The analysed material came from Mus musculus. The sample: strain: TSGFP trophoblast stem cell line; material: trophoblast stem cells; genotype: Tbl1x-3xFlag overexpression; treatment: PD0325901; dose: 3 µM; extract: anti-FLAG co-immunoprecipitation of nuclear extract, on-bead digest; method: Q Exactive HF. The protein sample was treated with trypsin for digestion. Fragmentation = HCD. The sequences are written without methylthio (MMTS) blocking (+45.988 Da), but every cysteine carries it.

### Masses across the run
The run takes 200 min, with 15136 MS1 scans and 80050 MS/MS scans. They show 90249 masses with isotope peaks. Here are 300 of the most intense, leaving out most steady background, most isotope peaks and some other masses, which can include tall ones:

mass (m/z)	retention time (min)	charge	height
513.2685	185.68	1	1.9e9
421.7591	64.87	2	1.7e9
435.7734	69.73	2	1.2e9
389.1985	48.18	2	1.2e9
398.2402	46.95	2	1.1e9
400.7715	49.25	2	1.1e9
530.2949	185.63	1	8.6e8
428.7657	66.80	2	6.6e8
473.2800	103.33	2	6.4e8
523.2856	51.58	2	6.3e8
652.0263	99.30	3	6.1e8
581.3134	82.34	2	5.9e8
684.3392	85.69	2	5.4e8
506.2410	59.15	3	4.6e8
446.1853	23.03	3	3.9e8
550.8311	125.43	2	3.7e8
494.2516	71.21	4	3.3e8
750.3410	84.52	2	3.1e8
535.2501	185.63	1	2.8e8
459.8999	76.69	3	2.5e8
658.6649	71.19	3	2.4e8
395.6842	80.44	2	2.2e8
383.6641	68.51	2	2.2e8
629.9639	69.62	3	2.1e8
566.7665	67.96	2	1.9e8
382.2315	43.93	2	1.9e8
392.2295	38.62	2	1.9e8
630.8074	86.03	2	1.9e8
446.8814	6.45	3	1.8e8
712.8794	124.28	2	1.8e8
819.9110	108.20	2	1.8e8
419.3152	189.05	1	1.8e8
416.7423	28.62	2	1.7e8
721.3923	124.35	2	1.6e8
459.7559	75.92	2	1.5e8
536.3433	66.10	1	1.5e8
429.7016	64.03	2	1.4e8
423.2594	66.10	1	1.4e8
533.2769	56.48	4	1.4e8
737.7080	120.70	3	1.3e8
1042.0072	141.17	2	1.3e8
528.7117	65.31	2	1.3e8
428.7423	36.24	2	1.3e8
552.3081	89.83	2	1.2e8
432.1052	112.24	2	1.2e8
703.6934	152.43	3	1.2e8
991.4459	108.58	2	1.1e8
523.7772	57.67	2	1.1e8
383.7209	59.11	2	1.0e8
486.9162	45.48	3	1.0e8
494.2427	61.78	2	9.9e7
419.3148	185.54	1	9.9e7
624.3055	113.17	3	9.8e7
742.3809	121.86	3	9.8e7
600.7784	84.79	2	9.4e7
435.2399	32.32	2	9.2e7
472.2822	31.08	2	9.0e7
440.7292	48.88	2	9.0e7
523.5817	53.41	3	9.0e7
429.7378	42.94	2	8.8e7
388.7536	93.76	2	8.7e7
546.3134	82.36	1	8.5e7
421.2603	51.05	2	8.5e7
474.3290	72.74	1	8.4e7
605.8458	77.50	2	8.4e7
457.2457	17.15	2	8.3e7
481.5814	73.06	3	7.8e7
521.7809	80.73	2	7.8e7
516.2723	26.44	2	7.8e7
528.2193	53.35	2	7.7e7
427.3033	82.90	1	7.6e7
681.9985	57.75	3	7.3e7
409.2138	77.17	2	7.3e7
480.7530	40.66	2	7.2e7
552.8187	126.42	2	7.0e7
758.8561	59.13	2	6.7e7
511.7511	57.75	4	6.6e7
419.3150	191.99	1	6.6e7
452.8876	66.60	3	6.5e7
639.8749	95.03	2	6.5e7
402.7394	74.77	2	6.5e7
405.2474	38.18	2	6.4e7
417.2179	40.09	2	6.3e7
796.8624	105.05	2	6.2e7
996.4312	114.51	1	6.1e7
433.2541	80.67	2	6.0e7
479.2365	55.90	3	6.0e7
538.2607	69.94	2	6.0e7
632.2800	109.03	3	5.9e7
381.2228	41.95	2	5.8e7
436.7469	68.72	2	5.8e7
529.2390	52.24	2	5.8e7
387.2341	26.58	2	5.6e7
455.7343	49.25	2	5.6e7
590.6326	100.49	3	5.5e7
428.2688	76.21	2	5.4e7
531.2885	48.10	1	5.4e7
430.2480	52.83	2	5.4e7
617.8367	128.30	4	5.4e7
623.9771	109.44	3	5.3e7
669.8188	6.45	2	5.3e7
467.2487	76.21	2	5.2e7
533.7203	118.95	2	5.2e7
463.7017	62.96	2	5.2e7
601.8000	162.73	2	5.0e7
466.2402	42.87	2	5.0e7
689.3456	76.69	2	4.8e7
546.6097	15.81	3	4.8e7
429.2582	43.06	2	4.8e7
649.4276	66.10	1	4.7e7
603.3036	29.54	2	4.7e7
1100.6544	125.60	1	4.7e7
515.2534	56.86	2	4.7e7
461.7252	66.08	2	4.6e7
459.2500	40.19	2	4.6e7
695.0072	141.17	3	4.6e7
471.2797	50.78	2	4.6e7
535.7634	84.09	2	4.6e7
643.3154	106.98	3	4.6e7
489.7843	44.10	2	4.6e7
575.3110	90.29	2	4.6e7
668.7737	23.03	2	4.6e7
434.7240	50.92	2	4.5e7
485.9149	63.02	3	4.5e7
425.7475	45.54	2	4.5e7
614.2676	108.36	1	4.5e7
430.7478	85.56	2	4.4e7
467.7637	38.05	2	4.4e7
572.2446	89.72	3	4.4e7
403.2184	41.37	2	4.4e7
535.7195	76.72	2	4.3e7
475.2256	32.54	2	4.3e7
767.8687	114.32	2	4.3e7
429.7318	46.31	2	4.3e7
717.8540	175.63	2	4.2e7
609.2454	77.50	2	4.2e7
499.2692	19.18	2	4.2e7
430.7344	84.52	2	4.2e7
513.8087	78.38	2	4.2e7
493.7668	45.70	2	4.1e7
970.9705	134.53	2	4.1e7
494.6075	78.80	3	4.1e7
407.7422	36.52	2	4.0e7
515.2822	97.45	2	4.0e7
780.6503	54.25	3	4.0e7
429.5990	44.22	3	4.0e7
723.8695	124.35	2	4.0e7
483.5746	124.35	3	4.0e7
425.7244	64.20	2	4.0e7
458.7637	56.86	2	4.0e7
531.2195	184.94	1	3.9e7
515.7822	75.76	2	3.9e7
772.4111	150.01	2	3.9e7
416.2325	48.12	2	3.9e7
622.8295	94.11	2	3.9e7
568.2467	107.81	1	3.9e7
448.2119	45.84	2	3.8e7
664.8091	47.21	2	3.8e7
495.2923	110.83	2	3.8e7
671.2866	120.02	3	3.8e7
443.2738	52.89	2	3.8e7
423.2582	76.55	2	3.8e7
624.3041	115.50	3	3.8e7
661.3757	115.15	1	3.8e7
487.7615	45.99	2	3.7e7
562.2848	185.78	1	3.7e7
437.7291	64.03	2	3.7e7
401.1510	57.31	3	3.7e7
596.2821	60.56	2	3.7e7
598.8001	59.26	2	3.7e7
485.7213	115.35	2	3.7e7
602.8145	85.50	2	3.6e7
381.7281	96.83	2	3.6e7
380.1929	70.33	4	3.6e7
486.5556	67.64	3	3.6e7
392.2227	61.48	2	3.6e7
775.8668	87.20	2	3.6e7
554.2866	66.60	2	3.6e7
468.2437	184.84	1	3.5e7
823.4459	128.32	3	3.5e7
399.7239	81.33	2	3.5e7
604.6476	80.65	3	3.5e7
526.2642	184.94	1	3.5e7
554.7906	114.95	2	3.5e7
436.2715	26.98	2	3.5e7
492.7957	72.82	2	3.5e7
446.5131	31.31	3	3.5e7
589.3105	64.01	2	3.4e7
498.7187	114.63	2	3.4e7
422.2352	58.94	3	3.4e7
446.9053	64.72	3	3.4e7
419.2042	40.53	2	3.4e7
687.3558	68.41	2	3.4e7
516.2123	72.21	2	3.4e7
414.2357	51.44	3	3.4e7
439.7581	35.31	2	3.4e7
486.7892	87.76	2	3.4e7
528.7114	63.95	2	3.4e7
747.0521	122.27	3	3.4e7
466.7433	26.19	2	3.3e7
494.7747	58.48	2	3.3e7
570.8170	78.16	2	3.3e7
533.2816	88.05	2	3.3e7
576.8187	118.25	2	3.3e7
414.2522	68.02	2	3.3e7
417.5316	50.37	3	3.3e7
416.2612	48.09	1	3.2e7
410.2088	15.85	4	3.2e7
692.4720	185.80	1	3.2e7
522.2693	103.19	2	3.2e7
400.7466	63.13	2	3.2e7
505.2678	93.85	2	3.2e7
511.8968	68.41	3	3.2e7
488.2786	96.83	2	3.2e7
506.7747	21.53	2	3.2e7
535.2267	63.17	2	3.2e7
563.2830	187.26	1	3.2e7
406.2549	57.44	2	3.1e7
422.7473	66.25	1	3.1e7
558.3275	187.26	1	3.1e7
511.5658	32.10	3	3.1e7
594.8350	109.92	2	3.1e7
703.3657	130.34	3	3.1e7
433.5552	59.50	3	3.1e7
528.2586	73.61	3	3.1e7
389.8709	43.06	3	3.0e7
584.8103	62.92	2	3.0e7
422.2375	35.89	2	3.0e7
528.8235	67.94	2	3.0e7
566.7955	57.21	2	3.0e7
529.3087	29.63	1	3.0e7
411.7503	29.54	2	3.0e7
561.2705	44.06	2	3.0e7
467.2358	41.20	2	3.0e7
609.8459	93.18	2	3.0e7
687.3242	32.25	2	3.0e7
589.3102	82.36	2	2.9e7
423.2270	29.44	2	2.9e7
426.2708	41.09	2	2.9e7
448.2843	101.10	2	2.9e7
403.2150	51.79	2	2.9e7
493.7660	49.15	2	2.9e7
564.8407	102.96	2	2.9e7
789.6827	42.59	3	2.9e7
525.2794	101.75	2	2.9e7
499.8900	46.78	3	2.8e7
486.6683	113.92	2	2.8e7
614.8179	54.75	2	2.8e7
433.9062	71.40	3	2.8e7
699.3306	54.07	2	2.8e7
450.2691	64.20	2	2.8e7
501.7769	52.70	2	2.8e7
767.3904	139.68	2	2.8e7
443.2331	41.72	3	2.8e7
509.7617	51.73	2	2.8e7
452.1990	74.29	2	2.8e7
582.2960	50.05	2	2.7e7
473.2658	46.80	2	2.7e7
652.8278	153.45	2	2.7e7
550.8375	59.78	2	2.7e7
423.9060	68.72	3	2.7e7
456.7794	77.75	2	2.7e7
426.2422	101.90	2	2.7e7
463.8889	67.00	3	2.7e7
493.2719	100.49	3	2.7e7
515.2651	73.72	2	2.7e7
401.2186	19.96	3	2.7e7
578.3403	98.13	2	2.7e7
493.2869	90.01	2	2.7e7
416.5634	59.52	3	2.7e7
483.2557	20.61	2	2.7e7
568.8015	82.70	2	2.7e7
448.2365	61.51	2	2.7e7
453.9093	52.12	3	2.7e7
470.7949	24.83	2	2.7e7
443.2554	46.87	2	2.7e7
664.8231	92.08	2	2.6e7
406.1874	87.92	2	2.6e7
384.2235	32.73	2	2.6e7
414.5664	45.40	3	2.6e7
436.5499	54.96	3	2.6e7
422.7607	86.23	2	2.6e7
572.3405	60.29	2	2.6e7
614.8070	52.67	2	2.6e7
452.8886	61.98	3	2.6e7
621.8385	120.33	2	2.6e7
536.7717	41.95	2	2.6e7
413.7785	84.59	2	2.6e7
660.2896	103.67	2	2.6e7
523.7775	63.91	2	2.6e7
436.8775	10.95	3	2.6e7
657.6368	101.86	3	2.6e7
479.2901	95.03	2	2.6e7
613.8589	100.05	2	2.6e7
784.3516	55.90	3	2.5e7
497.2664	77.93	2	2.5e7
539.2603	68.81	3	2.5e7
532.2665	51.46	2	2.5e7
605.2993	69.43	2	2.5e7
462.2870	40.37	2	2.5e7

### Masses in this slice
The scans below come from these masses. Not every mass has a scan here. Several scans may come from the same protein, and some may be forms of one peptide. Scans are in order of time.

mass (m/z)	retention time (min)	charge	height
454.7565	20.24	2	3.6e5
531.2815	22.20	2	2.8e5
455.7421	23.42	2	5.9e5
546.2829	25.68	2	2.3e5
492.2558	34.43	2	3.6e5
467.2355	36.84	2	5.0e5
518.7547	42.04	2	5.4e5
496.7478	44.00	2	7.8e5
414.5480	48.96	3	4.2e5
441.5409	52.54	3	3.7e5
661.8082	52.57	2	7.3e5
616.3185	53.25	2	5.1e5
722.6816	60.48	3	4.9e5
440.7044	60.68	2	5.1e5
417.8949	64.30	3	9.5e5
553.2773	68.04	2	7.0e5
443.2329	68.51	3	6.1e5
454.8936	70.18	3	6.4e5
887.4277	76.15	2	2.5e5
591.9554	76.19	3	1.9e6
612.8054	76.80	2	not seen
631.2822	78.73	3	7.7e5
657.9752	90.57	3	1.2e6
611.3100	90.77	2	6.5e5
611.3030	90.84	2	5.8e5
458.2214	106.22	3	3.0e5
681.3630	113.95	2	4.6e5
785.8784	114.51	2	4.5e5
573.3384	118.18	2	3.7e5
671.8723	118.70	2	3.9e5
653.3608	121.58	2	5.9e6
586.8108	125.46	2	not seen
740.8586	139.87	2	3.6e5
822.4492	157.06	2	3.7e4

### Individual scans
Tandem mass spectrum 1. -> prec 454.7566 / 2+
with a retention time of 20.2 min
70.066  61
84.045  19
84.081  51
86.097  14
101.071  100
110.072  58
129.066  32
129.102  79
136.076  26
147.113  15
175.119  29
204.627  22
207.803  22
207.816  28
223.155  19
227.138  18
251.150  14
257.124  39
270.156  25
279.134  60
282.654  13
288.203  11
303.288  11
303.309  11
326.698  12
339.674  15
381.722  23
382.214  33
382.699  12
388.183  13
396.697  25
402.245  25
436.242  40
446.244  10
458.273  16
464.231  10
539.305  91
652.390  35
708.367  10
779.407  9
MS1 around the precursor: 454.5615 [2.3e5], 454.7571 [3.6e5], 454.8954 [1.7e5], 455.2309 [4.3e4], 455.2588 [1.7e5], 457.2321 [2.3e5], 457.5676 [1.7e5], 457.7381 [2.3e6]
Peptide matches:
- GAQIHNIR (prob. 0.99)
Protein: Transcriptional repressor p66 alpha (Gatad2a, Q8CHY6)
What each peak is: imm(Q-NH3) at 84.045 | imm(L/I) at 86.097 | a2 at 101.071 | imm(H) at 110.072 | b2 at 129.066 | y1 at 175.119 | int IH-CO at 223.155 | int IH at 251.150 | b3 at 257.124 | y4++ at 270.156 | y2 at 288.203 | y5++ at 326.698 | y6-NH3++ at 382.214 | y3 at 402.245 | parent-NH3++ at 446.244 | y4 at 539.305 | y5 at 652.390

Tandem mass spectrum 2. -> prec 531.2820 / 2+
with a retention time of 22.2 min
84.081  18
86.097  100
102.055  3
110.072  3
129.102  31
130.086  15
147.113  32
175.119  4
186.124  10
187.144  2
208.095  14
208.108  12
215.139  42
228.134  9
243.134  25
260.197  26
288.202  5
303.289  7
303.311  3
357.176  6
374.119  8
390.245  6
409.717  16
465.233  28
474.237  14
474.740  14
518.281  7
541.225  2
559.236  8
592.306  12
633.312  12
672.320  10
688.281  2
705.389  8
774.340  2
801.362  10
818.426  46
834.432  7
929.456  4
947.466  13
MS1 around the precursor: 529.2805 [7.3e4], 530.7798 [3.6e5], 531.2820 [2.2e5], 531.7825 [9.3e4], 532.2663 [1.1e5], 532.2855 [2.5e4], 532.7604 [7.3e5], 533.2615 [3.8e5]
Peptide matches:
- INELSDSRK (prob. 0.95)
Protein: Centromere-associated protein E (Cenpe, Q6RT24)
What each peak is: imm(K-NH3) at 84.081 | imm(L/I) at 86.097 | imm(E) at 102.055 | y1-H2O at 129.102 | y1-NH3 at 130.086 | y1 at 147.113 | b2 at 228.134 | b3 at 357.176 | y3 at 390.245 | y8++ at 474.740 | y5 at 592.306 | b6 at 672.320 | y6 at 705.389 | y7 at 834.432
Apparently also in the isolation window: IEGKDEEIK/2 at m/z 530.78, with b2 at 243.134 | y2 at 260.197 | y4 at 518.281 | y5 at 633.312 | b7 at 801.362 | y7 at 818.426 | y8 at 947.466

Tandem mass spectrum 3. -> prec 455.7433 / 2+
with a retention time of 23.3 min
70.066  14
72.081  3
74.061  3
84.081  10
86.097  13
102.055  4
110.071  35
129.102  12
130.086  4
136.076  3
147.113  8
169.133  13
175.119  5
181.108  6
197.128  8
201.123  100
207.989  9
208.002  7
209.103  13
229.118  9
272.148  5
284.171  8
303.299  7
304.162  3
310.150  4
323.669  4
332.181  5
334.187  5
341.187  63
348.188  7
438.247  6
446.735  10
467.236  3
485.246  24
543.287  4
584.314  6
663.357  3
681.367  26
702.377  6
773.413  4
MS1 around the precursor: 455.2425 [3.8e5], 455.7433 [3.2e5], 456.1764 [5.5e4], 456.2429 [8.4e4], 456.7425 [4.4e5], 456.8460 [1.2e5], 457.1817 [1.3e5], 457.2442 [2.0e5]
Peptide matches:
- HAGVLEER (prob. 0.65)
- HAIPSTER (prob. 0.25)
More than one peptide fits the precursor and some of the fragments.
Protein: Centromere-associated protein E (Cenpe, Q6RT24), if the peptide is right
What each peak is, assuming the first: imm(V) at 72.081 | imm(L/I) at 86.097 | imm(E) at 102.055 | imm(H) at 110.071 | y1 at 175.119 | a2 at 181.108 | b2 at 209.103 | y2 at 304.162 | parent-H2O++ at 446.735 | y6 at 702.377 | y7 at 773.413

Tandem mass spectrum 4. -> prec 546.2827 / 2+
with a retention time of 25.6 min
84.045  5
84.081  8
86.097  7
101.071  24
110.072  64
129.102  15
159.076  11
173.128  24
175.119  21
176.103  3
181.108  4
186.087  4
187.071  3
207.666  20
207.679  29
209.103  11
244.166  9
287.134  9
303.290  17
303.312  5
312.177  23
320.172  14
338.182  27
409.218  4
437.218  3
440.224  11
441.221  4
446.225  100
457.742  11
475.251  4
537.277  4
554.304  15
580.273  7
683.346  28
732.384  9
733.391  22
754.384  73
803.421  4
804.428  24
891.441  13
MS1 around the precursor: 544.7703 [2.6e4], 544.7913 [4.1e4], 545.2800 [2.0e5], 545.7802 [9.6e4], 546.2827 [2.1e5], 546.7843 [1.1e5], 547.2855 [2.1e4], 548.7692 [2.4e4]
Peptide matches:
- SLHAELEHR (prob. 0.99)
Protein: Centromere-associated protein E (Cenpe, Q6RT24)
What each peak is: imm(E-H2O) at 84.045 | imm(L/I) at 86.097 | imm(H) at 110.072 | a2 at 173.128 | y1 at 175.119 | int HA-CO at 181.108 | int HA at 209.103 | y2 at 312.177 | b3-H2O at 320.172 | b3 at 338.182 | b4 at 409.218 | y7-H2O++ at 437.218 | y3 at 441.221 | y7++ at 446.225 | parent-H2O++ at 537.277 | y4 at 554.304 | y5 at 683.346 | y6 at 754.384 | y7 at 891.441

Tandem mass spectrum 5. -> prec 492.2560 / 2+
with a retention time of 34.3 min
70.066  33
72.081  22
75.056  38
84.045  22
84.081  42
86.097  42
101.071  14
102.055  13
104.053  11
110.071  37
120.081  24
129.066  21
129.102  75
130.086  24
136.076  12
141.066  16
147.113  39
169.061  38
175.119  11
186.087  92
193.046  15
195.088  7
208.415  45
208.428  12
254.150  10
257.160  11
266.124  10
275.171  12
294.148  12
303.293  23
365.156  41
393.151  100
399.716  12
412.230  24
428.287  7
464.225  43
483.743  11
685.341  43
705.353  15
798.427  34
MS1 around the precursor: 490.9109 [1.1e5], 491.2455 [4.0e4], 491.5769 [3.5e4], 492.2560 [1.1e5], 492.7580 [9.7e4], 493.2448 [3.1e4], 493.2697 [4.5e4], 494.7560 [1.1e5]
Peptide matches:
- GQLSWHQK (prob. 0.99)
Protein: SWI/SNF-related matrix-associated actin-dependent regulator of chromatin subfamily B member 1 (Smarcb1, Q9Z0H3)
What each peak is: imm(Q-NH3) at 84.045 | imm(K-NH3) at 84.081 | imm(L/I) at 86.097 | imm(Q) at 101.071 | imm(H) at 110.071 | y1-H2O at 129.102 | y1-NH3 at 130.086 | y1 at 147.113 | b2-NH3 at 169.061 | b2 at 186.087 | y2-H2O at 257.160 | y2 at 275.171 | y6++ at 399.716 | y3 at 412.230 | parent-NH3++ at 483.743 | y5 at 685.341 | y6 at 798.427

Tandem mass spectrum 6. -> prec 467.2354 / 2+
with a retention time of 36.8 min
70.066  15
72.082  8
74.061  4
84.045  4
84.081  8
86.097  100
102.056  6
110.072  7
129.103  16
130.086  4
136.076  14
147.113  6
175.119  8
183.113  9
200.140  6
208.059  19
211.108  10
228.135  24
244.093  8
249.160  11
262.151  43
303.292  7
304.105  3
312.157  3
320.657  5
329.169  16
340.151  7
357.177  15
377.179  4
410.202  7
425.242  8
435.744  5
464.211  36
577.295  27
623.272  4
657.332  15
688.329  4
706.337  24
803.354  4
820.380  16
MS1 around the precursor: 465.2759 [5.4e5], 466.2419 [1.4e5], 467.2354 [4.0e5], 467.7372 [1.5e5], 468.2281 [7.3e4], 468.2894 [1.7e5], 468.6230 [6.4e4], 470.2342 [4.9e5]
Compared with scan 2, the neutral mass is about 128.09 Da lighter. Recurring here: scan 2's b2 and b3. Moved by the same mass: scan 2's y3 to 262.151 (y2 here), y5 to 464.211 (y4 here), y6 to 577.295 (y5 here), y7 to 706.337 (y6 here).
Peptide matches:
- INELSDSR (prob. 0.99)
Protein: Centromere-associated protein E (Cenpe, Q6RT24)
What each peak is: imm(E-H2O) at 84.045 | imm(L/I) at 86.097 | imm(E) at 102.056 | y1 at 175.119 | a2 at 200.140 | b2-NH3 at 211.108 | b2 at 228.135 | int NE at 244.093 | y2 at 262.151 | b3-NH3 at 340.151 | b3 at 357.177 | y3 at 377.179 | y4 at 464.211 | y5 at 577.295 | y6-H2O at 688.329 | y6 at 706.337 | y7-NH3 at 803.354 | y7 at 820.380

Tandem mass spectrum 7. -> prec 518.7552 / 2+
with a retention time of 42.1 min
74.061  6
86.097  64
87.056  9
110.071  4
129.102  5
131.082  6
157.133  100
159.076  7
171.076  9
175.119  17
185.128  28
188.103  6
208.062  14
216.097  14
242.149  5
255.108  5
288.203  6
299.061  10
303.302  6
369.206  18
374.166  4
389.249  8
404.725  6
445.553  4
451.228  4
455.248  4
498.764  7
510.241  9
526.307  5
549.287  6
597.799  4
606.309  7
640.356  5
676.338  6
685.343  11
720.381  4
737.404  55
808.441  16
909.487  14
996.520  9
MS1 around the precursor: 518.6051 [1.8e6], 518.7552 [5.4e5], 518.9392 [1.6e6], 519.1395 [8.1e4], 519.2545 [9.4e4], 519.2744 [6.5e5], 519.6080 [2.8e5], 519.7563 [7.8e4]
Peptide matches:
- RATAAECLR (prob. 0.65)
Protein: SRSF protein kinase 1 (Srpk1, O70551), if the peptide is right
What each peak is: imm(T) at 74.061 | imm(L/I) at 86.097 | y1 at 175.119 | y2 at 288.203 | parent-NH3++ at 510.241
Apparently also in the isolation window: ALGTNTSTAPNHTLR/3 at m/z 518.61, with b2 at 185.128 | b3 at 242.149 | y3 at 389.249 | y4 at 526.307 | y5 at 640.356 | y6 at 737.404 | y7 at 808.441 | y8 at 909.487 | y9 at 996.520

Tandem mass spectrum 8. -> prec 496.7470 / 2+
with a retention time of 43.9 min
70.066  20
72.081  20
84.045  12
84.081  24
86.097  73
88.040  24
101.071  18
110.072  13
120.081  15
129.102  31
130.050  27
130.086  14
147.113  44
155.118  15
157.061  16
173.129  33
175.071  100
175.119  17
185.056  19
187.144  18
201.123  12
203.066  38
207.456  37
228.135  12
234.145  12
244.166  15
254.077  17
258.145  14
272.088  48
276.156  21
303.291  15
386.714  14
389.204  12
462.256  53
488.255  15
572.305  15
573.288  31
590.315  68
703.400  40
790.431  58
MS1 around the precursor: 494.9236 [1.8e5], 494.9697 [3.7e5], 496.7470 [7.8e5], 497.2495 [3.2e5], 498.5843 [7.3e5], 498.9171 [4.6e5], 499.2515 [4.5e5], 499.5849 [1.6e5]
Peptide matches:
- DSSLQSVEK (prob. 0.99)
Protein: Centromere-associated protein E (Cenpe, Q6RT24)
What each peak is: imm(V) at 72.081 | imm(E-H2O) at 84.045 | imm(K-NH3) at 84.081 | imm(L/I) at 86.097 | a1 at 88.040 | imm(Q) at 101.071 | y1-H2O at 129.102 | y1-NH3 at 130.086 | y1 at 147.113 | int SL-CO at 173.129 | a2 at 175.071 | b2-H2O at 185.056 | int SL at 201.123 | b2 at 203.066 | y2-H2O at 258.145 | b3-H2O at 272.088 | y2 at 276.156 | y7-H2O++ at 386.714 | y4 at 462.256 | y5-H2O at 572.305 | y5-NH3 at 573.288 | y5 at 590.315 | y6 at 703.400 | y7 at 790.431

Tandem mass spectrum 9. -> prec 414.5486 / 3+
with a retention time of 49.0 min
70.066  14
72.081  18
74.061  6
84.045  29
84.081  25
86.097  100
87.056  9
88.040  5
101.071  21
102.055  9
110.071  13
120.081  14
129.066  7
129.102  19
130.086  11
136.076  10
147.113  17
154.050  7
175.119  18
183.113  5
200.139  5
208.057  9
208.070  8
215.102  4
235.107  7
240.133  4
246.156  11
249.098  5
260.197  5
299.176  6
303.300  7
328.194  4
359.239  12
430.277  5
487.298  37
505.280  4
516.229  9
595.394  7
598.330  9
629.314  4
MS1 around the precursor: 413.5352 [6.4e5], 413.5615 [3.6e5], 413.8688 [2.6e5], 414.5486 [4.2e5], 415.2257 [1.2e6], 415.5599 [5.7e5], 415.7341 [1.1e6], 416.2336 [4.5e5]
Peptide matches:
- QHQETINMLK (prob. 0.90)
Protein: Centromere-associated protein E (Cenpe, Q6RT24)
What each peak is: y1++ at 74.061 | imm(E-H2O) at 84.045 | imm(K-NH3) at 84.081 | imm(L/I) at 86.097 | imm(N) at 87.056 | a1 at 101.071 | imm(E) at 102.055 | imm(H) at 110.071 | y1-H2O at 129.102 | y1-NH3 at 130.086 | y1 at 147.113 | b2-NH3 at 249.098 | y2 at 260.197 | y4 at 505.280

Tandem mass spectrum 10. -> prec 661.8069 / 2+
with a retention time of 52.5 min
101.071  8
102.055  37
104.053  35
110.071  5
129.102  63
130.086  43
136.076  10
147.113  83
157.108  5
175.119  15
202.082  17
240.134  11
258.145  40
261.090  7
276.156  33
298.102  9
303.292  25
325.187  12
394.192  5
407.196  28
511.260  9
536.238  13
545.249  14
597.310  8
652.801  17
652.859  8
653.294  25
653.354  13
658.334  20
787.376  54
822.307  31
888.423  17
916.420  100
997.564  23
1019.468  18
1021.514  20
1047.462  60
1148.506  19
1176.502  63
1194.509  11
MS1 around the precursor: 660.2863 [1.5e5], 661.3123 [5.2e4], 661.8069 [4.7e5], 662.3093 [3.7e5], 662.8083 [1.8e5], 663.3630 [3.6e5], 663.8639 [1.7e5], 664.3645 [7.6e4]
Peptide matches:
- RMQEIEEMEK (prob. 0.99)
Protein: SRSF protein kinase 1 (Srpk1, O70551)
What each peak is: imm(Q) at 101.071 | imm(E) at 102.055 | imm(M) at 104.053 | y1-H2O at 129.102 | y1-NH3 at 130.086 | y1 at 147.113 | y2-H2O at 258.145 | int EM at 261.090 | y2 at 276.156 | b6++ at 394.192 | y3 at 407.196 | y4 at 536.238 | b4 at 545.249 | parent-H2O++ at 652.801 | parent-NH3++ at 653.294 | b5 at 658.334 | b6 at 787.376 | a7 at 888.423 | b7 at 916.420 | a8 at 1019.468 | b8 at 1047.462 | y9-H2O at 1148.506 | b9 at 1176.502

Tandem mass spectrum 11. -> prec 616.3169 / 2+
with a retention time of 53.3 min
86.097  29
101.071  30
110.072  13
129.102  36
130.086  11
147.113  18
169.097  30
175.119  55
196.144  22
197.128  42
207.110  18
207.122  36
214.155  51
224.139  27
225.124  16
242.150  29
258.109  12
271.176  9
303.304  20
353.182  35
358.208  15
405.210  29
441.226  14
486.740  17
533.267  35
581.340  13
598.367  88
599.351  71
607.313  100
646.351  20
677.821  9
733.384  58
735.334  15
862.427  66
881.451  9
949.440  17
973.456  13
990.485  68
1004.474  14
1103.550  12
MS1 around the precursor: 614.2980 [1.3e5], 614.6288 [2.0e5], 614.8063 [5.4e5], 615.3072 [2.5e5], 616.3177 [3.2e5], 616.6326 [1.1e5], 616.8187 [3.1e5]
Peptide matches:
- QLQESLQTER (prob. 0.99)
Protein: Centromere-associated protein E (Cenpe, Q6RT24)
What each peak is: imm(L/I) at 86.097 | a1 at 101.071 | y1 at 175.119 | a2 at 214.155 | b2-H2O at 224.139 | b2-NH3 at 225.124 | b2 at 242.150 | int QE at 258.109 | b3-NH3 at 353.182 | y3 at 405.210 | y8-H2O++ at 486.740 | y4 at 533.267 | parent-H2O++ at 607.313 | y5 at 646.351 | y6 at 733.384 | y7 at 862.427 | y8-NH3 at 973.456 | y8 at 990.485

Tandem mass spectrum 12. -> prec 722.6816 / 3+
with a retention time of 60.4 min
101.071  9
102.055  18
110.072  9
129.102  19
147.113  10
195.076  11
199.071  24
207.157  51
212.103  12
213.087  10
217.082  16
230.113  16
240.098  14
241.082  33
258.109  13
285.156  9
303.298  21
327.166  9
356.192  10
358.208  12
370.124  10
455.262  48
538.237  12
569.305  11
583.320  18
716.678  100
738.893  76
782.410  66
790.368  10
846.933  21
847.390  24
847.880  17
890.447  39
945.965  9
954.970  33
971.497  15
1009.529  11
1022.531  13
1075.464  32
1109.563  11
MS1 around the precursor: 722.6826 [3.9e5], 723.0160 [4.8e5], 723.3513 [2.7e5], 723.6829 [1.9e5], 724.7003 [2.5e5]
Peptide matches:
- QEESESPVDRPLTENPPNK (prob. 0.99)
Protein: SRSF protein kinase 1 (Srpk1, O70551)
What each peak is: a1 at 101.071 | imm(E) at 102.055 | y1-H2O at 129.102 | y1 at 147.113 | int ES-H2O at 199.071 | int NP at 212.103 | int ES at 217.082 | a2 at 230.113 | b2-H2O at 240.098 | b2-NH3 at 241.082 | b2 at 258.109 | y5++ at 285.156 | y3 at 358.208 | b3-NH3 at 370.124 | y4 at 455.262 | y5 at 569.305 | y10++ at 583.320 | parent-H2O+++ at 716.678 | y13++ at 738.893 | y14++ at 782.410 | b14-H2O++ at 790.368 | y15++ at 846.933 | b15-H2O++ at 847.390 | b15-NH3++ at 847.880 | y16++ at 890.447 | y17-H2O++ at 945.965 | y17++ at 954.970 | y9 at 1009.529

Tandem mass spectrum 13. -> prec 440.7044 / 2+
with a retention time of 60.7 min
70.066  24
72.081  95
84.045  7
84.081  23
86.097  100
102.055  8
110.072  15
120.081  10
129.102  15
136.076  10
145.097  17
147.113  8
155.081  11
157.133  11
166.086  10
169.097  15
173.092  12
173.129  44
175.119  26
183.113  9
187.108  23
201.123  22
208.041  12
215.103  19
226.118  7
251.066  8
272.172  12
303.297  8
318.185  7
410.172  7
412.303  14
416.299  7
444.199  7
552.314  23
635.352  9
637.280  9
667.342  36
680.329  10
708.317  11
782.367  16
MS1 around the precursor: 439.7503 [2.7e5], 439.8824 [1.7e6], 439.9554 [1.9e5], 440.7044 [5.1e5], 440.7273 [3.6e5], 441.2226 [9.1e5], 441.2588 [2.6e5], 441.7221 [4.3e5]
Peptide matches:
- ATAAECLR (prob. 0.90)
Protein: SRSF protein kinase 1 (Srpk1, O70551)
What each peak is: imm(E-H2O) at 84.045 | imm(L/I) at 86.097 | imm(E) at 102.055 | a2 at 145.097 | b2-H2O at 155.081 | b2 at 173.092 | y1 at 175.119 | b3-H2O at 226.118 | y5 at 637.280 | y6 at 708.317

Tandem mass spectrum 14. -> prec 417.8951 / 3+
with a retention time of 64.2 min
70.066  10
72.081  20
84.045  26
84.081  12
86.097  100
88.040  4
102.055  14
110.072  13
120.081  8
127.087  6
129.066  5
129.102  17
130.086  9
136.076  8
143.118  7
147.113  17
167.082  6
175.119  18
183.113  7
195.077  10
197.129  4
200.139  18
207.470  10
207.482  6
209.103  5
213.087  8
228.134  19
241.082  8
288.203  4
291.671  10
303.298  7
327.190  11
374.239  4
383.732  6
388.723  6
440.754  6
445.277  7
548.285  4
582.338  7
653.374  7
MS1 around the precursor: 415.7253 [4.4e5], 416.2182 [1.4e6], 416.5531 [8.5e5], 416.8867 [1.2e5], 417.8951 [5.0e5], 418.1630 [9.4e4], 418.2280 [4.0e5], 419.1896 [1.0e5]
Peptide matches:
- EELNIAHANLK (prob. 0.99)
Protein: Centromere-associated protein E (Cenpe, Q6RT24)
What each peak is: imm(E-H2O) at 84.045 | imm(K-NH3) at 84.081 | imm(L/I) at 86.097 | a1 at 102.055 | imm(H) at 110.072 | y1-H2O at 129.102 | y1-NH3 at 130.086 | y1 at 147.113 | int LN-CO at 200.139 | int AH at 209.103 | int LN at 228.134 | b2-H2O at 241.082 | y5++ at 291.671 | y6++ at 327.190 | y3 at 374.239 | y7++ at 383.732 | y8++ at 440.754 | y4 at 445.277 | y5 at 582.338 | y6 at 653.374

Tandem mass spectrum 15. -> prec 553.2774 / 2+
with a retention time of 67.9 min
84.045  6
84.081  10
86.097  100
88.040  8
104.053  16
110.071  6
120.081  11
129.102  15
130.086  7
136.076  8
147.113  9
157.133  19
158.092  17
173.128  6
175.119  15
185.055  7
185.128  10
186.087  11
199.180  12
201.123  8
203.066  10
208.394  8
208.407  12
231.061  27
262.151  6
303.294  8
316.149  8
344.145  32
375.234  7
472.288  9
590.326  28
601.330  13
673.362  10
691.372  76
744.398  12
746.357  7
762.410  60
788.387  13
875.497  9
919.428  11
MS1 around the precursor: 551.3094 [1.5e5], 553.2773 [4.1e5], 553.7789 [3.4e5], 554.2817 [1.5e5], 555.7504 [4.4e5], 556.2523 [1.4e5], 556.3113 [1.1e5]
Peptide matches:
- DDLATSQLSR (prob. 0.99)
Protein: Centromere-associated protein E (Cenpe, Q6RT24)
What each peak is: imm(Q-NH3) at 84.045 | imm(L/I) at 86.097 | a1 at 88.040 | int LA-CO at 157.133 | y1-NH3 at 158.092 | int LS-CO at 173.128 | y1 at 175.119 | int LA at 185.128 | int LS at 201.123 | a2 at 203.066 | b2 at 231.061 | y2 at 262.151 | a3 at 316.149 | b3 at 344.145 | y3 at 375.234 | y5 at 590.326 | y6-H2O at 673.362 | y6 at 691.372 | y7-H2O at 744.398 | y7 at 762.410 | y8 at 875.497

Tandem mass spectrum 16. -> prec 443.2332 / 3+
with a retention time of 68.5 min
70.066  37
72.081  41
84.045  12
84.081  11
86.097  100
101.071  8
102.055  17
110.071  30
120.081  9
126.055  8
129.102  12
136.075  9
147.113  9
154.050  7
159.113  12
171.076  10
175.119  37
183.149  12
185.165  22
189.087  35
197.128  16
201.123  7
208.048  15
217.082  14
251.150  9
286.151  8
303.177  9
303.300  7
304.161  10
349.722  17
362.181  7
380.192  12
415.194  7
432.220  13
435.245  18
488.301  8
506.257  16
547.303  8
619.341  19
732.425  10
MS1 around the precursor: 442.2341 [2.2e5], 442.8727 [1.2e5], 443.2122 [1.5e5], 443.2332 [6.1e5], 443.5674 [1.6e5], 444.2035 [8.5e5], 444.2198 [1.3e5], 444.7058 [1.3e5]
Peptide matches:
- SEELHIITTER (prob. 0.99)
Protein: Centromere-associated protein E (Cenpe, Q6RT24)
What each peak is: imm(E-H2O) at 84.045 | imm(L/I) at 86.097 | imm(E) at 102.055 | imm(H) at 110.071 | y1 at 175.119 | a2 at 189.087 | b2 at 217.082 | int LH at 251.150 | y2-H2O at 286.151 | y2 at 304.161 | int ELH-H2O at 362.181 | int ELH at 380.192 | y7++ at 435.245 | y4 at 506.257 | y9-H2O++ at 547.303 | y5 at 619.341 | y6 at 732.425

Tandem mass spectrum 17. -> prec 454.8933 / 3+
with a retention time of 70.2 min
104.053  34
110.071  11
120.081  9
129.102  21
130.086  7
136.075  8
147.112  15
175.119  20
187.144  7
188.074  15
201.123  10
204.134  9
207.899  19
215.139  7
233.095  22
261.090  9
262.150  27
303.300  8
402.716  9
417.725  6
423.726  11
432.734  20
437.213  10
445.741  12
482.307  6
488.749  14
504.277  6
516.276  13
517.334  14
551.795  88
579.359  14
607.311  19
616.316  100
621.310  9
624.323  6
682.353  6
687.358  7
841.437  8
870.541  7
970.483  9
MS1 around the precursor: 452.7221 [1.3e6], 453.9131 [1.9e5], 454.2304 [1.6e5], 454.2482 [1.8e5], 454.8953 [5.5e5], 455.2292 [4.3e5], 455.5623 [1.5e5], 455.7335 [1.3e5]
Peptide matches:
- MEALREELESR (prob. 0.99)
Protein: Centromere-associated protein E (Cenpe, Q6RT24)
What each peak is: imm(M) at 104.053 | y1 at 175.119 | a2 at 233.095 | b2 at 261.090 | y2 at 262.150 | y4 at 504.277 | y8++ at 516.276 | y9++ at 551.795 | y10-H2O++ at 607.311 | y10++ at 616.316

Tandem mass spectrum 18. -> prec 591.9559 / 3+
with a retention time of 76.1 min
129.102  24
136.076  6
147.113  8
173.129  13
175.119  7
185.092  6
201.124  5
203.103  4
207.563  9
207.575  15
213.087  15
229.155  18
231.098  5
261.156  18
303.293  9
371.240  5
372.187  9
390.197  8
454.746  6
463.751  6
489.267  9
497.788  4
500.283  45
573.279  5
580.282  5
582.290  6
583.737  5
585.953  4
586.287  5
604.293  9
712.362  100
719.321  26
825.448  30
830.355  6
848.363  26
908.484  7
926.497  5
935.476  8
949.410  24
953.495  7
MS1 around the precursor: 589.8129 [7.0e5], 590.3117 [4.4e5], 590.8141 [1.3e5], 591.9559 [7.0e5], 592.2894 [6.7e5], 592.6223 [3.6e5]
Peptide matches:
- RTLEPDLTEDDVENK (prob. 0.99)
Protein: Transcriptional repressor p66 alpha (Gatad2a, Q8CHY6)
What each peak is: y1-H2O at 129.102 | y1 at 147.113 | int PD-CO at 185.092 | int TE-CO at 203.103 | int PD at 213.087 | int TE at 231.098 | y2 at 261.156 | b3 at 371.240 | y3-H2O at 372.187 | y3 at 390.197 | b8-H2O++ at 454.746 | b8++ at 463.751 | y4 at 489.267 | b4 at 500.283 | parent-H2O+++ at 585.953 | parent-H2O+++ iso1 at 586.287 | y5 at 604.293 | b6 at 712.362 | y6 at 719.321 | b7 at 825.448 | y7-H2O at 830.355 | y7 at 848.363 | b8-H2O at 908.484 | b8 at 926.497 | y8 at 949.410

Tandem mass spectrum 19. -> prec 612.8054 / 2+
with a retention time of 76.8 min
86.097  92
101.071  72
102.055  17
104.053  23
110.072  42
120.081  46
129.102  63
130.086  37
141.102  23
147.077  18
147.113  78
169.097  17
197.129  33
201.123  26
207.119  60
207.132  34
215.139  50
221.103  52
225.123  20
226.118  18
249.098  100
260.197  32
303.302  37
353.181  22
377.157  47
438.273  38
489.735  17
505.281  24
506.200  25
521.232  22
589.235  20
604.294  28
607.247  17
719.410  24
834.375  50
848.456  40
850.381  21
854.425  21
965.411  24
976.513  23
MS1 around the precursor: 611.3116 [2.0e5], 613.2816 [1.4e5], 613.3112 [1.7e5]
Relative to scan 9, the neutral mass is about 17.03 Da lighter. Recurring here: scan 9's y1, y2 and y4.
Peptide matches:
- [Gln->pyro-Glu]-QHQETINMLK (prob. 0.99)
Protein: Centromere-associated protein E (Cenpe, Q6RT24)
What each peak is: imm(L/I) at 86.097 | imm(Q) at 101.071 | imm(E) at 102.055 | imm(M) at 104.053 | imm(H) at 110.072 | y1-H2O at 129.102 | y1-NH3 at 130.086 | y1 at 147.113 | int TI-H2O at 197.129 | int TI at 215.139 | a2 at 221.103 | b2 at 249.098 | y2 at 260.197 | b3 at 377.157 | y4 at 505.281 | b4 at 506.200 | b5-H2O at 589.235 | parent-NH3++ at 604.294 | b5 at 607.247 | y6 at 719.410 | b7 at 834.375 | y7 at 848.456 | b8 at 965.411 | y8 at 976.513

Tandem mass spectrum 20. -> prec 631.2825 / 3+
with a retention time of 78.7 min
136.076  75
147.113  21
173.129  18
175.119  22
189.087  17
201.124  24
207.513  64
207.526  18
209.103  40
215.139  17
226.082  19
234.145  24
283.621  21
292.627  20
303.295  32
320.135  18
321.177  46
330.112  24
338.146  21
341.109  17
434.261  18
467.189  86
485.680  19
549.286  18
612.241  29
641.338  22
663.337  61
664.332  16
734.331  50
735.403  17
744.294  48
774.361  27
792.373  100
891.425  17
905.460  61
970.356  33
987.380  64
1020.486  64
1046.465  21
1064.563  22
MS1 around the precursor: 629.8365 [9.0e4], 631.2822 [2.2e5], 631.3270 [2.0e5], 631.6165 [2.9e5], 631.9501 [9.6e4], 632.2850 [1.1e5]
Peptide matches:
- HAEEYNQDLENDLSSK (prob. 0.99)
Protein: Centromere-associated protein E (Cenpe, Q6RT24)
What each peak is: imm(Y) at 136.076 | y1 at 147.113 | int LS-CO at 173.129 | int LS at 201.124 | b2 at 209.103 | y2 at 234.145 | b3-H2O at 320.135 | y3 at 321.177 | b3 at 338.146 | y4 at 434.261 | b4 at 467.189 | b8-NH3++ at 485.680 | y5 at 549.286 | b5-H2O at 612.241 | y6 at 663.337 | b6 at 744.294 | y7-H2O at 774.361 | y7 at 792.373 | y8 at 905.460 | b8-NH3 at 970.356 | b8 at 987.380 | y9 at 1020.486

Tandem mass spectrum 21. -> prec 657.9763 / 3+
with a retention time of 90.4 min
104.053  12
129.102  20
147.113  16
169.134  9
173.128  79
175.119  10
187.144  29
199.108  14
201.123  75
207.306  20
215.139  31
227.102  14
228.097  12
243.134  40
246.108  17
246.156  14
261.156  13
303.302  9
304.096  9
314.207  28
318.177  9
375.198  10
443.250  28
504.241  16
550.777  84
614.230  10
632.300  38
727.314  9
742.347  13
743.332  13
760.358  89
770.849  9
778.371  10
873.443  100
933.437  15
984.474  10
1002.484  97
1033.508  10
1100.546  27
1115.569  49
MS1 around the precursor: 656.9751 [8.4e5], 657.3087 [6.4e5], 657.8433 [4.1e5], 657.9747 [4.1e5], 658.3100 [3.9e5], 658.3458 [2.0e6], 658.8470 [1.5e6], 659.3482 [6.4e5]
Peptide matches:
- MDGIDEQNESAHTLLGGGK (prob. 0.85)
Protein: Centromere-associated protein E (Cenpe, Q6RT24)
What each peak is: imm(M) at 104.053 | y1-H2O at 129.102 | y1 at 147.113 | y3 at 261.156 | b3 at 304.096 | y4 at 318.177 | y15++ at 778.371
Apparently also in the isolation window: SLLEIQQEEAR/2 at m/z 658.35, with y1 at 175.119 | b2 at 201.123 | y2 at 246.156 | b3 at 314.207 | y3 at 375.198 | b4 at 443.250 | y4 at 504.241 | y5 at 632.300 | y6 at 760.358 | y7 at 873.443 | y8 at 1002.484 | y9 at 1115.569

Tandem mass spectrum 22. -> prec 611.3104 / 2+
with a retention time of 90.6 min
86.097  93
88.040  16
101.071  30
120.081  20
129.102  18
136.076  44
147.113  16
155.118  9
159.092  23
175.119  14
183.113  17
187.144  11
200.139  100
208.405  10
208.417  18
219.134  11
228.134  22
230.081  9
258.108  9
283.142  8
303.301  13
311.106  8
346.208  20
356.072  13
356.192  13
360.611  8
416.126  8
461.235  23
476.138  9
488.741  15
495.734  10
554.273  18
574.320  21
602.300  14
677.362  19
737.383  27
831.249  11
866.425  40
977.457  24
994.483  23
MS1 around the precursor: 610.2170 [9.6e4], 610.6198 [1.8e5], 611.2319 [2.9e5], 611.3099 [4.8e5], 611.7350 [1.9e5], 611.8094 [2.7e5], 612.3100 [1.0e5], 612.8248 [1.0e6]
Peptide matches:
- NLQEYIDAQK (prob. 0.99)
Protein: Centromere-associated protein E (Cenpe, Q6RT24)
What each peak is: imm(L/I) at 86.097 | imm(D) at 88.040 | imm(Q) at 101.071 | y1-H2O at 129.102 | imm(Y) at 136.076 | y1 at 147.113 | a2 at 200.139 | b2 at 228.134 | int QE at 258.108 | y3 at 346.208 | b3 at 356.192 | y4 at 461.235 | y8-H2O++ at 488.741 | y5 at 574.320 | parent-H2O++ at 602.300 | y6 at 737.383 | y7 at 866.425 | y8-NH3 at 977.457 | y8 at 994.483

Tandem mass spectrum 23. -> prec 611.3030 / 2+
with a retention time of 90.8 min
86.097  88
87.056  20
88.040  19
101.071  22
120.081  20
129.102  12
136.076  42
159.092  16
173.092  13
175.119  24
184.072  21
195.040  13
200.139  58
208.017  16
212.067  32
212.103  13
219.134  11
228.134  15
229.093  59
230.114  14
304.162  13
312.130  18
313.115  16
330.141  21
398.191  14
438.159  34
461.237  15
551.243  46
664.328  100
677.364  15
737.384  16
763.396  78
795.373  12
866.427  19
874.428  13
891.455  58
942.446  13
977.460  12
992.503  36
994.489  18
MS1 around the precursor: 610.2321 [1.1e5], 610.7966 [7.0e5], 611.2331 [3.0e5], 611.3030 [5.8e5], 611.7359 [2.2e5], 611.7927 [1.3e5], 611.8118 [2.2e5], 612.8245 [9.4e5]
Peptide matches:
- NNTQVLINCR via the M+1 peak (prob. 0.90)
Protein: Small nuclear ribonucleoprotein Sm D2 (Snrpd2, P62317)
What each peak is: imm(L/I) at 86.097 | a1 at 87.056 | imm(Q) at 101.071 | y1 at 175.119 | int QV-CO at 200.139 | b2-NH3 at 212.067 | int TQ-H2O at 212.103 | int QV at 228.134 | b2 at 229.093 | int TQ at 230.114 | b3-H2O at 312.130 | b3-NH3 at 313.115 | b3 at 330.141 | y3 at 438.159 | y4 at 551.243 | y5 at 664.328 | y6 at 763.396 | y7-NH3 at 874.428 | y7 at 891.455 | y8 at 992.503

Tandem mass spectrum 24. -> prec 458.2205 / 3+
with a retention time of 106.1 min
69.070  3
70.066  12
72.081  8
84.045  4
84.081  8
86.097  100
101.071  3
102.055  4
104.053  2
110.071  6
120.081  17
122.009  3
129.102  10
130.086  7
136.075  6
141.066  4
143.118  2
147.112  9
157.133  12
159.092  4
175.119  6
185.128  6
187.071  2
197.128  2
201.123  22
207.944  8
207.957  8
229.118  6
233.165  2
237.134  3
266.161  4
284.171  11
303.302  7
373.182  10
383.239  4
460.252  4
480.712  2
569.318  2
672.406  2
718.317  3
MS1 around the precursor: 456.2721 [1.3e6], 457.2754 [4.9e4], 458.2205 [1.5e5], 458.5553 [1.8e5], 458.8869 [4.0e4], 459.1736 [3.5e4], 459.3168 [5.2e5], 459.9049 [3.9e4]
Peptide matches:
- IADLGNACWVHK (prob. 0.99)
Protein: SRSF protein kinase 1 (Srpk1, O70551) (or a close relative)
What each peak is: imm(V) at 72.081 | imm(K-NH3) at 84.081 | imm(L/I) at 86.097 | imm(H) at 110.071 | y1-H2O at 129.102 | y1-NH3 at 130.086 | y1 at 147.112 | a2 at 157.133 | imm(W) at 159.092 | b2 at 185.128 | int AD at 187.071 | int DL-CO at 201.123 | int DL at 229.118 | int VH at 237.134 | y2-H2O at 266.161 | y2 at 284.171 | y3 at 383.239 | y8++ at 480.712 | y4 at 569.318 | y5 at 718.317

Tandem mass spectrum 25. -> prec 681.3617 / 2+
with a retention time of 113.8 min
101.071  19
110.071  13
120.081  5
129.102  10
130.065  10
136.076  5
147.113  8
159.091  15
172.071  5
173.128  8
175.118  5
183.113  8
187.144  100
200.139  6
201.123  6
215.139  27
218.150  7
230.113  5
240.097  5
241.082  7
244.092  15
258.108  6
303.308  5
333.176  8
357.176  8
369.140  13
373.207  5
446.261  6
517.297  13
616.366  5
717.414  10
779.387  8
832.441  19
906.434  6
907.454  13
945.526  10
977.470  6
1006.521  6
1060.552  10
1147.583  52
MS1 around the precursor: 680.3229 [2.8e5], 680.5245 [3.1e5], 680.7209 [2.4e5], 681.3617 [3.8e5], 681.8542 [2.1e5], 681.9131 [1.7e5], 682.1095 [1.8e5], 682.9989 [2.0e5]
Peptide matches:
- TLSDLDTVALDAK (prob. 0.99)
Protein: Centromere-associated protein E (Cenpe, Q6RT24)
What each peak is: y1-H2O at 129.102 | y1 at 147.113 | a2 at 187.144 | y2-H2O at 200.139 | y2-NH3 at 201.123 | b2 at 215.139 | y2 at 218.150 | y3 at 333.176 | y4 at 446.261 | y5 at 517.297 | y6 at 616.366 | y7 at 717.414 | y8 at 832.441 | y9 at 945.526 | y10 at 1060.552 | y11 at 1147.583

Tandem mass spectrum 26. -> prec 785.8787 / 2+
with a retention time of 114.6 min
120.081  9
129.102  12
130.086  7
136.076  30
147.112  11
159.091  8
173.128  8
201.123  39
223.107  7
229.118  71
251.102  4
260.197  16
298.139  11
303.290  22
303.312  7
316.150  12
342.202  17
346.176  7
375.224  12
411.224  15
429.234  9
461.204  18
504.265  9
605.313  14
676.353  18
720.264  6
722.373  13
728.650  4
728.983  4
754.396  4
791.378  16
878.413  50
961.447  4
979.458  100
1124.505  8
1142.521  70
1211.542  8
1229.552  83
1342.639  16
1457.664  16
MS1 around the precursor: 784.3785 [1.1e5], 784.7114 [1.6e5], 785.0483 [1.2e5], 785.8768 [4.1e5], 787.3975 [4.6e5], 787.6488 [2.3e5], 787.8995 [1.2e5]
Peptide matches:
- IDLSYTSDATEDLK (prob. 0.99)
Protein: Centromere-associated protein E (Cenpe, Q6RT24)
What each peak is: y1-H2O at 129.102 | y1-NH3 at 130.086 | imm(Y) at 136.076 | y1 at 147.112 | a2 at 201.123 | int SY-CO at 223.107 | b2 at 229.118 | int SY at 251.102 | y2 at 260.197 | int DLS-H2O at 298.139 | int DLS at 316.150 | b3 at 342.202 | y3 at 375.224 | b4-H2O at 411.224 | b4 at 429.234 | y4 at 504.265 | y5 at 605.313 | y6 at 676.353 | y7 at 791.378 | y8 at 878.413 | y9-H2O at 961.447 | y9 at 979.458 | y10-H2O at 1124.505 | y10 at 1142.521 | y11-H2O at 1211.542 | y11 at 1229.552 | y12 at 1342.639 | y13 at 1457.664

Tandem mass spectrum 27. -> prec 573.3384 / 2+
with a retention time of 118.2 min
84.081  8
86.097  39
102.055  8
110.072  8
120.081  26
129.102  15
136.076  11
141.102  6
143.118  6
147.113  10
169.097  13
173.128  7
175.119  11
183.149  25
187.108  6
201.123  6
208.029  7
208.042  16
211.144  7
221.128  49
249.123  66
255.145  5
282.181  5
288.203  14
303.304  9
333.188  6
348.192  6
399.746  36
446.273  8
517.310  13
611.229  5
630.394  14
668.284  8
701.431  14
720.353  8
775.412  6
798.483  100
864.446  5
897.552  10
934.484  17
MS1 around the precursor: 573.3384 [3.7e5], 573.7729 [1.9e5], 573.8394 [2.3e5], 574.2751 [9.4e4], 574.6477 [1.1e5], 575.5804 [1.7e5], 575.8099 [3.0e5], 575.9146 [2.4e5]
Peptide matches:
- TFVPAIASAIR (prob. 0.99)
Protein: SWI/SNF-related matrix-associated actin-dependent regulator of chromatin subfamily B member 1 (Smarcb1, Q9Z0H3)
What each peak is: imm(L/I) at 86.097 | imm(F) at 120.081 | int PA-CO at 141.102 | int PA at 169.097 | y1 at 175.119 | a2 at 221.128 | b2 at 249.123 | int PAI at 282.181 | y2 at 288.203 | b3 at 348.192 | y8++ at 399.746 | y4 at 446.273 | y5 at 517.310 | y6 at 630.394 | y7 at 701.431 | y8 at 798.483 | y9 at 897.552

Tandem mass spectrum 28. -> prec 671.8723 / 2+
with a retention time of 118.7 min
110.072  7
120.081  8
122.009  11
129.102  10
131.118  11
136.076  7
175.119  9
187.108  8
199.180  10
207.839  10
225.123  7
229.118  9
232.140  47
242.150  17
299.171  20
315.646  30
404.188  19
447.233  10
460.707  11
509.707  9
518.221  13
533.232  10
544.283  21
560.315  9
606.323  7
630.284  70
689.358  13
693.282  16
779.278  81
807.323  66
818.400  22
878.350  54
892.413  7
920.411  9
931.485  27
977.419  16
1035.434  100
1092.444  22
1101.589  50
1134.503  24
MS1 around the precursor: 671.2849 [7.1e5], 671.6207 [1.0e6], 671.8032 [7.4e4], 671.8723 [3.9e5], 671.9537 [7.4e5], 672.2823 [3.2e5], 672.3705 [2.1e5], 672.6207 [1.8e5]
Peptide matches:
- IQGLLEEIGNTR (prob. 0.99)
Protein: Centromere-associated protein E (Cenpe, Q6RT24)
What each peak is: y1 at 175.119 | b2-NH3 at 225.123 | b2 at 242.150 | b3 at 299.171 | y4 at 447.233 | y5 at 560.315 | y11-H2O++ at 606.323 | y6 at 689.358 | y7 at 818.400 | y8 at 931.485 | y10 at 1101.589

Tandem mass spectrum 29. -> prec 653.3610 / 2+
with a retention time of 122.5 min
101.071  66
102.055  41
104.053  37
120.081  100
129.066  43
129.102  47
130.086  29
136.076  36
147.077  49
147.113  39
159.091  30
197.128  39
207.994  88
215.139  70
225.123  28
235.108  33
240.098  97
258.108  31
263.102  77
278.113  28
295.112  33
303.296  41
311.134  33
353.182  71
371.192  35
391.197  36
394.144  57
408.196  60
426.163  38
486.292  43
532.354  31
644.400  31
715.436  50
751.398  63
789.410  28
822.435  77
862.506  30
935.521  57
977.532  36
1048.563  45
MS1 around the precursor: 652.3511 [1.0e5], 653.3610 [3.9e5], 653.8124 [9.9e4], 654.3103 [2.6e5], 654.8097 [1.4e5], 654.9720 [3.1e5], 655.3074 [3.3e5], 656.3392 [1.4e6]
Peptide matches:
- ELQLAFQEISK (prob. 0.90)
Protein: Centromere-associated protein E (Cenpe, Q6RT24)
What each peak is: imm(Q) at 101.071 | a1 at 102.055 | imm(F) at 120.081 | y1-H2O at 129.102 | y1-NH3 at 130.086 | y1 at 147.113 | a2 at 215.139 | b2-H2O at 225.123 | b3-H2O at 353.182 | b3 at 371.192 | y6 at 751.398 | y7 at 822.435 | y8 at 935.521

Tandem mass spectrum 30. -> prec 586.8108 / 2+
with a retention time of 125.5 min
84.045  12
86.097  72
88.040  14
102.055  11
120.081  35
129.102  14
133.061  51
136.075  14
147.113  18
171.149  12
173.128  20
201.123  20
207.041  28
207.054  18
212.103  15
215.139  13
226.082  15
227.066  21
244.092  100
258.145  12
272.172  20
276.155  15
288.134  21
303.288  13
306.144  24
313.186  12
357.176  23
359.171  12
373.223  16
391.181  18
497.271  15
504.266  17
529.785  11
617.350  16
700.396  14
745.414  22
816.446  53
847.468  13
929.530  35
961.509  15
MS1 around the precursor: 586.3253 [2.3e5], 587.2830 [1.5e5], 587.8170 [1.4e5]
Peptide matches:
- DQLAQLLDEK (prob. 0.99)
Protein: Centromere-associated protein E (Cenpe, Q6RT24)
What each peak is: imm(E-H2O) at 84.045 | imm(L/I) at 86.097 | a1 at 88.040 | imm(E) at 102.055 | y1-H2O at 129.102 | y1 at 147.113 | b2-H2O at 226.082 | b2-NH3 at 227.066 | b2 at 244.092 | y2-H2O at 258.145 | y2 at 276.155 | int QLA at 313.186 | b3 at 357.176 | y3 at 391.181 | y4 at 504.266 | y5 at 617.350 | y6 at 745.414 | y7 at 816.446 | y8 at 929.530

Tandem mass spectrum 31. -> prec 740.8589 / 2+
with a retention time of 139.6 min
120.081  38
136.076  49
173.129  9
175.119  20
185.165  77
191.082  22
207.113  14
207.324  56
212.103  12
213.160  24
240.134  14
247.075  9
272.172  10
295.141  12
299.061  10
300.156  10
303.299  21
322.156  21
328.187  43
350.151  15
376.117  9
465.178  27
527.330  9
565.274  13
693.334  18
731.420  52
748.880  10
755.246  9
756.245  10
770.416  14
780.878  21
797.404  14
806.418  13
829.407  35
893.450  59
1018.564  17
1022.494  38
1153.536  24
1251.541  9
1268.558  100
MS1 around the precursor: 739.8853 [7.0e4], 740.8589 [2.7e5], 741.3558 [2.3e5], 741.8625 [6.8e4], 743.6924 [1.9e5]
Peptide matches:
- VIDMESLQNEFR (prob. 0.99)
Protein: Centromere-associated protein E (Cenpe, Q6RT24)
What each peak is: imm(F) at 120.081 | y1 at 175.119 | a2 at 185.165 | b2 at 213.160 | int DM at 247.075 | b3 at 328.187 | int DME at 376.117 | y4 at 565.274 | y5 at 693.334 | y6 at 806.418 | y7 at 893.450 | y8 at 1022.494 | y9 at 1153.536 | y10-NH3 at 1251.541 | y10 at 1268.558

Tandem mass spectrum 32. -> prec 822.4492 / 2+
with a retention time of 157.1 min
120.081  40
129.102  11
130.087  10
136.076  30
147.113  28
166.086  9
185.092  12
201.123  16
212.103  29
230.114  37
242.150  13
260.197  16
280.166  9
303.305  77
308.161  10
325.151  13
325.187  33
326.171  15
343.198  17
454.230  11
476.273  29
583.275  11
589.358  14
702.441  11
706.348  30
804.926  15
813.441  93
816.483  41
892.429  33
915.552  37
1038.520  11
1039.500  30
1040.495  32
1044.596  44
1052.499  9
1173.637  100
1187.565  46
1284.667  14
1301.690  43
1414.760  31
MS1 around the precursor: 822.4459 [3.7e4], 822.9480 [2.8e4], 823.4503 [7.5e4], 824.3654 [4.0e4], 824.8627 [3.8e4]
Peptide matches:
- QTLQEEVNLLSELK (prob. 0.99)
Protein: Centromere-associated protein E (Cenpe, Q6RT24)
What each peak is: y1-H2O at 129.102 | y1-NH3 at 130.087 | y1 at 147.113 | int LS at 201.123 | b2-H2O at 212.103 | b2 at 230.114 | int LQ at 242.150 | y2 at 260.197 | b3-H2O at 325.187 | b3-NH3 at 326.171 | b3 at 343.198 | b4-NH3 at 454.230 | y4 at 476.273 | b5-NH3 at 583.275 | y5 at 589.358 | y6 at 702.441 | parent-H2O++ at 813.441 | y7 at 816.483 | y8 at 915.552 | b9-NH3 at 1038.520 | y9 at 1044.596 | y10 at 1173.637 | y11-NH3 at 1284.667 | y11 at 1301.690

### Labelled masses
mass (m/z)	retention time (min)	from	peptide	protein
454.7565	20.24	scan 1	GAQIHNIR	Gatad2a
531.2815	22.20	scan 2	INELSDSRK	Cenpe
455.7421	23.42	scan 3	HAGVLEER (uncertain)	Cenpe, if the peptide is right
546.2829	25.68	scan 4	SLHAELEHR	Cenpe
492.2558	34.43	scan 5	GQLSWHQK	Smarcb1
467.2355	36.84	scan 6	INELSDSR	Cenpe
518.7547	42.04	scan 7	RATAAECLR (uncertain)	Srpk1, if the peptide is right
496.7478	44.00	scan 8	DSSLQSVEK	Cenpe
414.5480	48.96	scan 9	QHQETINMLK	Cenpe
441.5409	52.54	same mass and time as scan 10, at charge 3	RMQEIEEMEK	Srpk1
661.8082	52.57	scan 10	RMQEIEEMEK	Srpk1
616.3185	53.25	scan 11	QLQESLQTER	Cenpe
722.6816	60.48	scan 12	QEESESPVDRPLTENPPNK	Srpk1
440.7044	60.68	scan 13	ATAAECLR	Srpk1
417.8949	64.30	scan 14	EELNIAHANLK	Cenpe
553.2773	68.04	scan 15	DDLATSQLSR	Cenpe
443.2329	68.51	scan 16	SEELHIITTER	Cenpe
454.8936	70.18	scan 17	MEALREELESR	Cenpe
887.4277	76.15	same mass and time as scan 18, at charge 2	RTLEPDLTEDDVENK	Gatad2a
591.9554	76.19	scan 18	RTLEPDLTEDDVENK	Gatad2a
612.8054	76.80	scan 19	[Gln->pyro-Glu]-QHQETINMLK	Cenpe
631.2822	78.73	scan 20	HAEEYNQDLENDLSSK	Cenpe
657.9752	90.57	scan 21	MDGIDEQNESAHTLLGGGK	Cenpe
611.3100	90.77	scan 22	NLQEYIDAQK	Cenpe
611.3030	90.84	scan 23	NNTQVLINCR via the M+1 peak	Snrpd2
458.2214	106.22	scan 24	IADLGNACWVHK	Srpk1 (or a close relative)
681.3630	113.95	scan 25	TLSDLDTVALDAK	Cenpe
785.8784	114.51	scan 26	IDLSYTSDATEDLK	Cenpe
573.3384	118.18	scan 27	TFVPAIASAIR	Smarcb1
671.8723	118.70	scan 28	IQGLLEEIGNTR	Cenpe
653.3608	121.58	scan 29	ELQLAFQEISK	Cenpe
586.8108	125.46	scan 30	DQLAQLLDEK	Cenpe
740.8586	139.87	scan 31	VIDMESLQNEFR	Cenpe
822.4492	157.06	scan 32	QTLQEEVNLLSELK	Cenpe

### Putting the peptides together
- Scans 1 and 18: 2 peptides of Transcriptional repressor p66 alpha (Gatad2a, Q8CHY6). These scans cover residues 13-27 and 246-253 of its 629 residues.
- Scans 2, 4, 6, 8, 9, 11, 14, 15, 16, 17, 19, 20, 21, 22, 25, 26, 28, 29, 30, 31 and 32: 20 peptides of Centromere-associated protein E (Cenpe, Q6RT24). These scans cover residues 374-383, 568-583, 596-605, 611-624, 629-641, 658-666, 692-702, 737-750, 767-777, 791-812, 824-832, 889-908, 936-945, 975-984, 1011-1029, 1152-1163 and 1230-1240 of its 2474 residues. Scan 3 may belong here too.
- Scans 5 and 27: 2 peptides of SWI/SNF-related matrix-associated actin-dependent regulator of chromatin subfamily B member 1 (Smarcb1, Q9Z0H3). These scans cover residues 232-242 and 317-324 of its 385 residues.
- Scans 10, 12, 13 and 24: 4 peptides of SRSF protein kinase 1 (Srpk1, O70551). These scans cover residues 285-294, 306-324, 488-499 and 635-642 of its 648 residues. 1 of the peptides could also come from a close relative. Scan 7 may belong here too.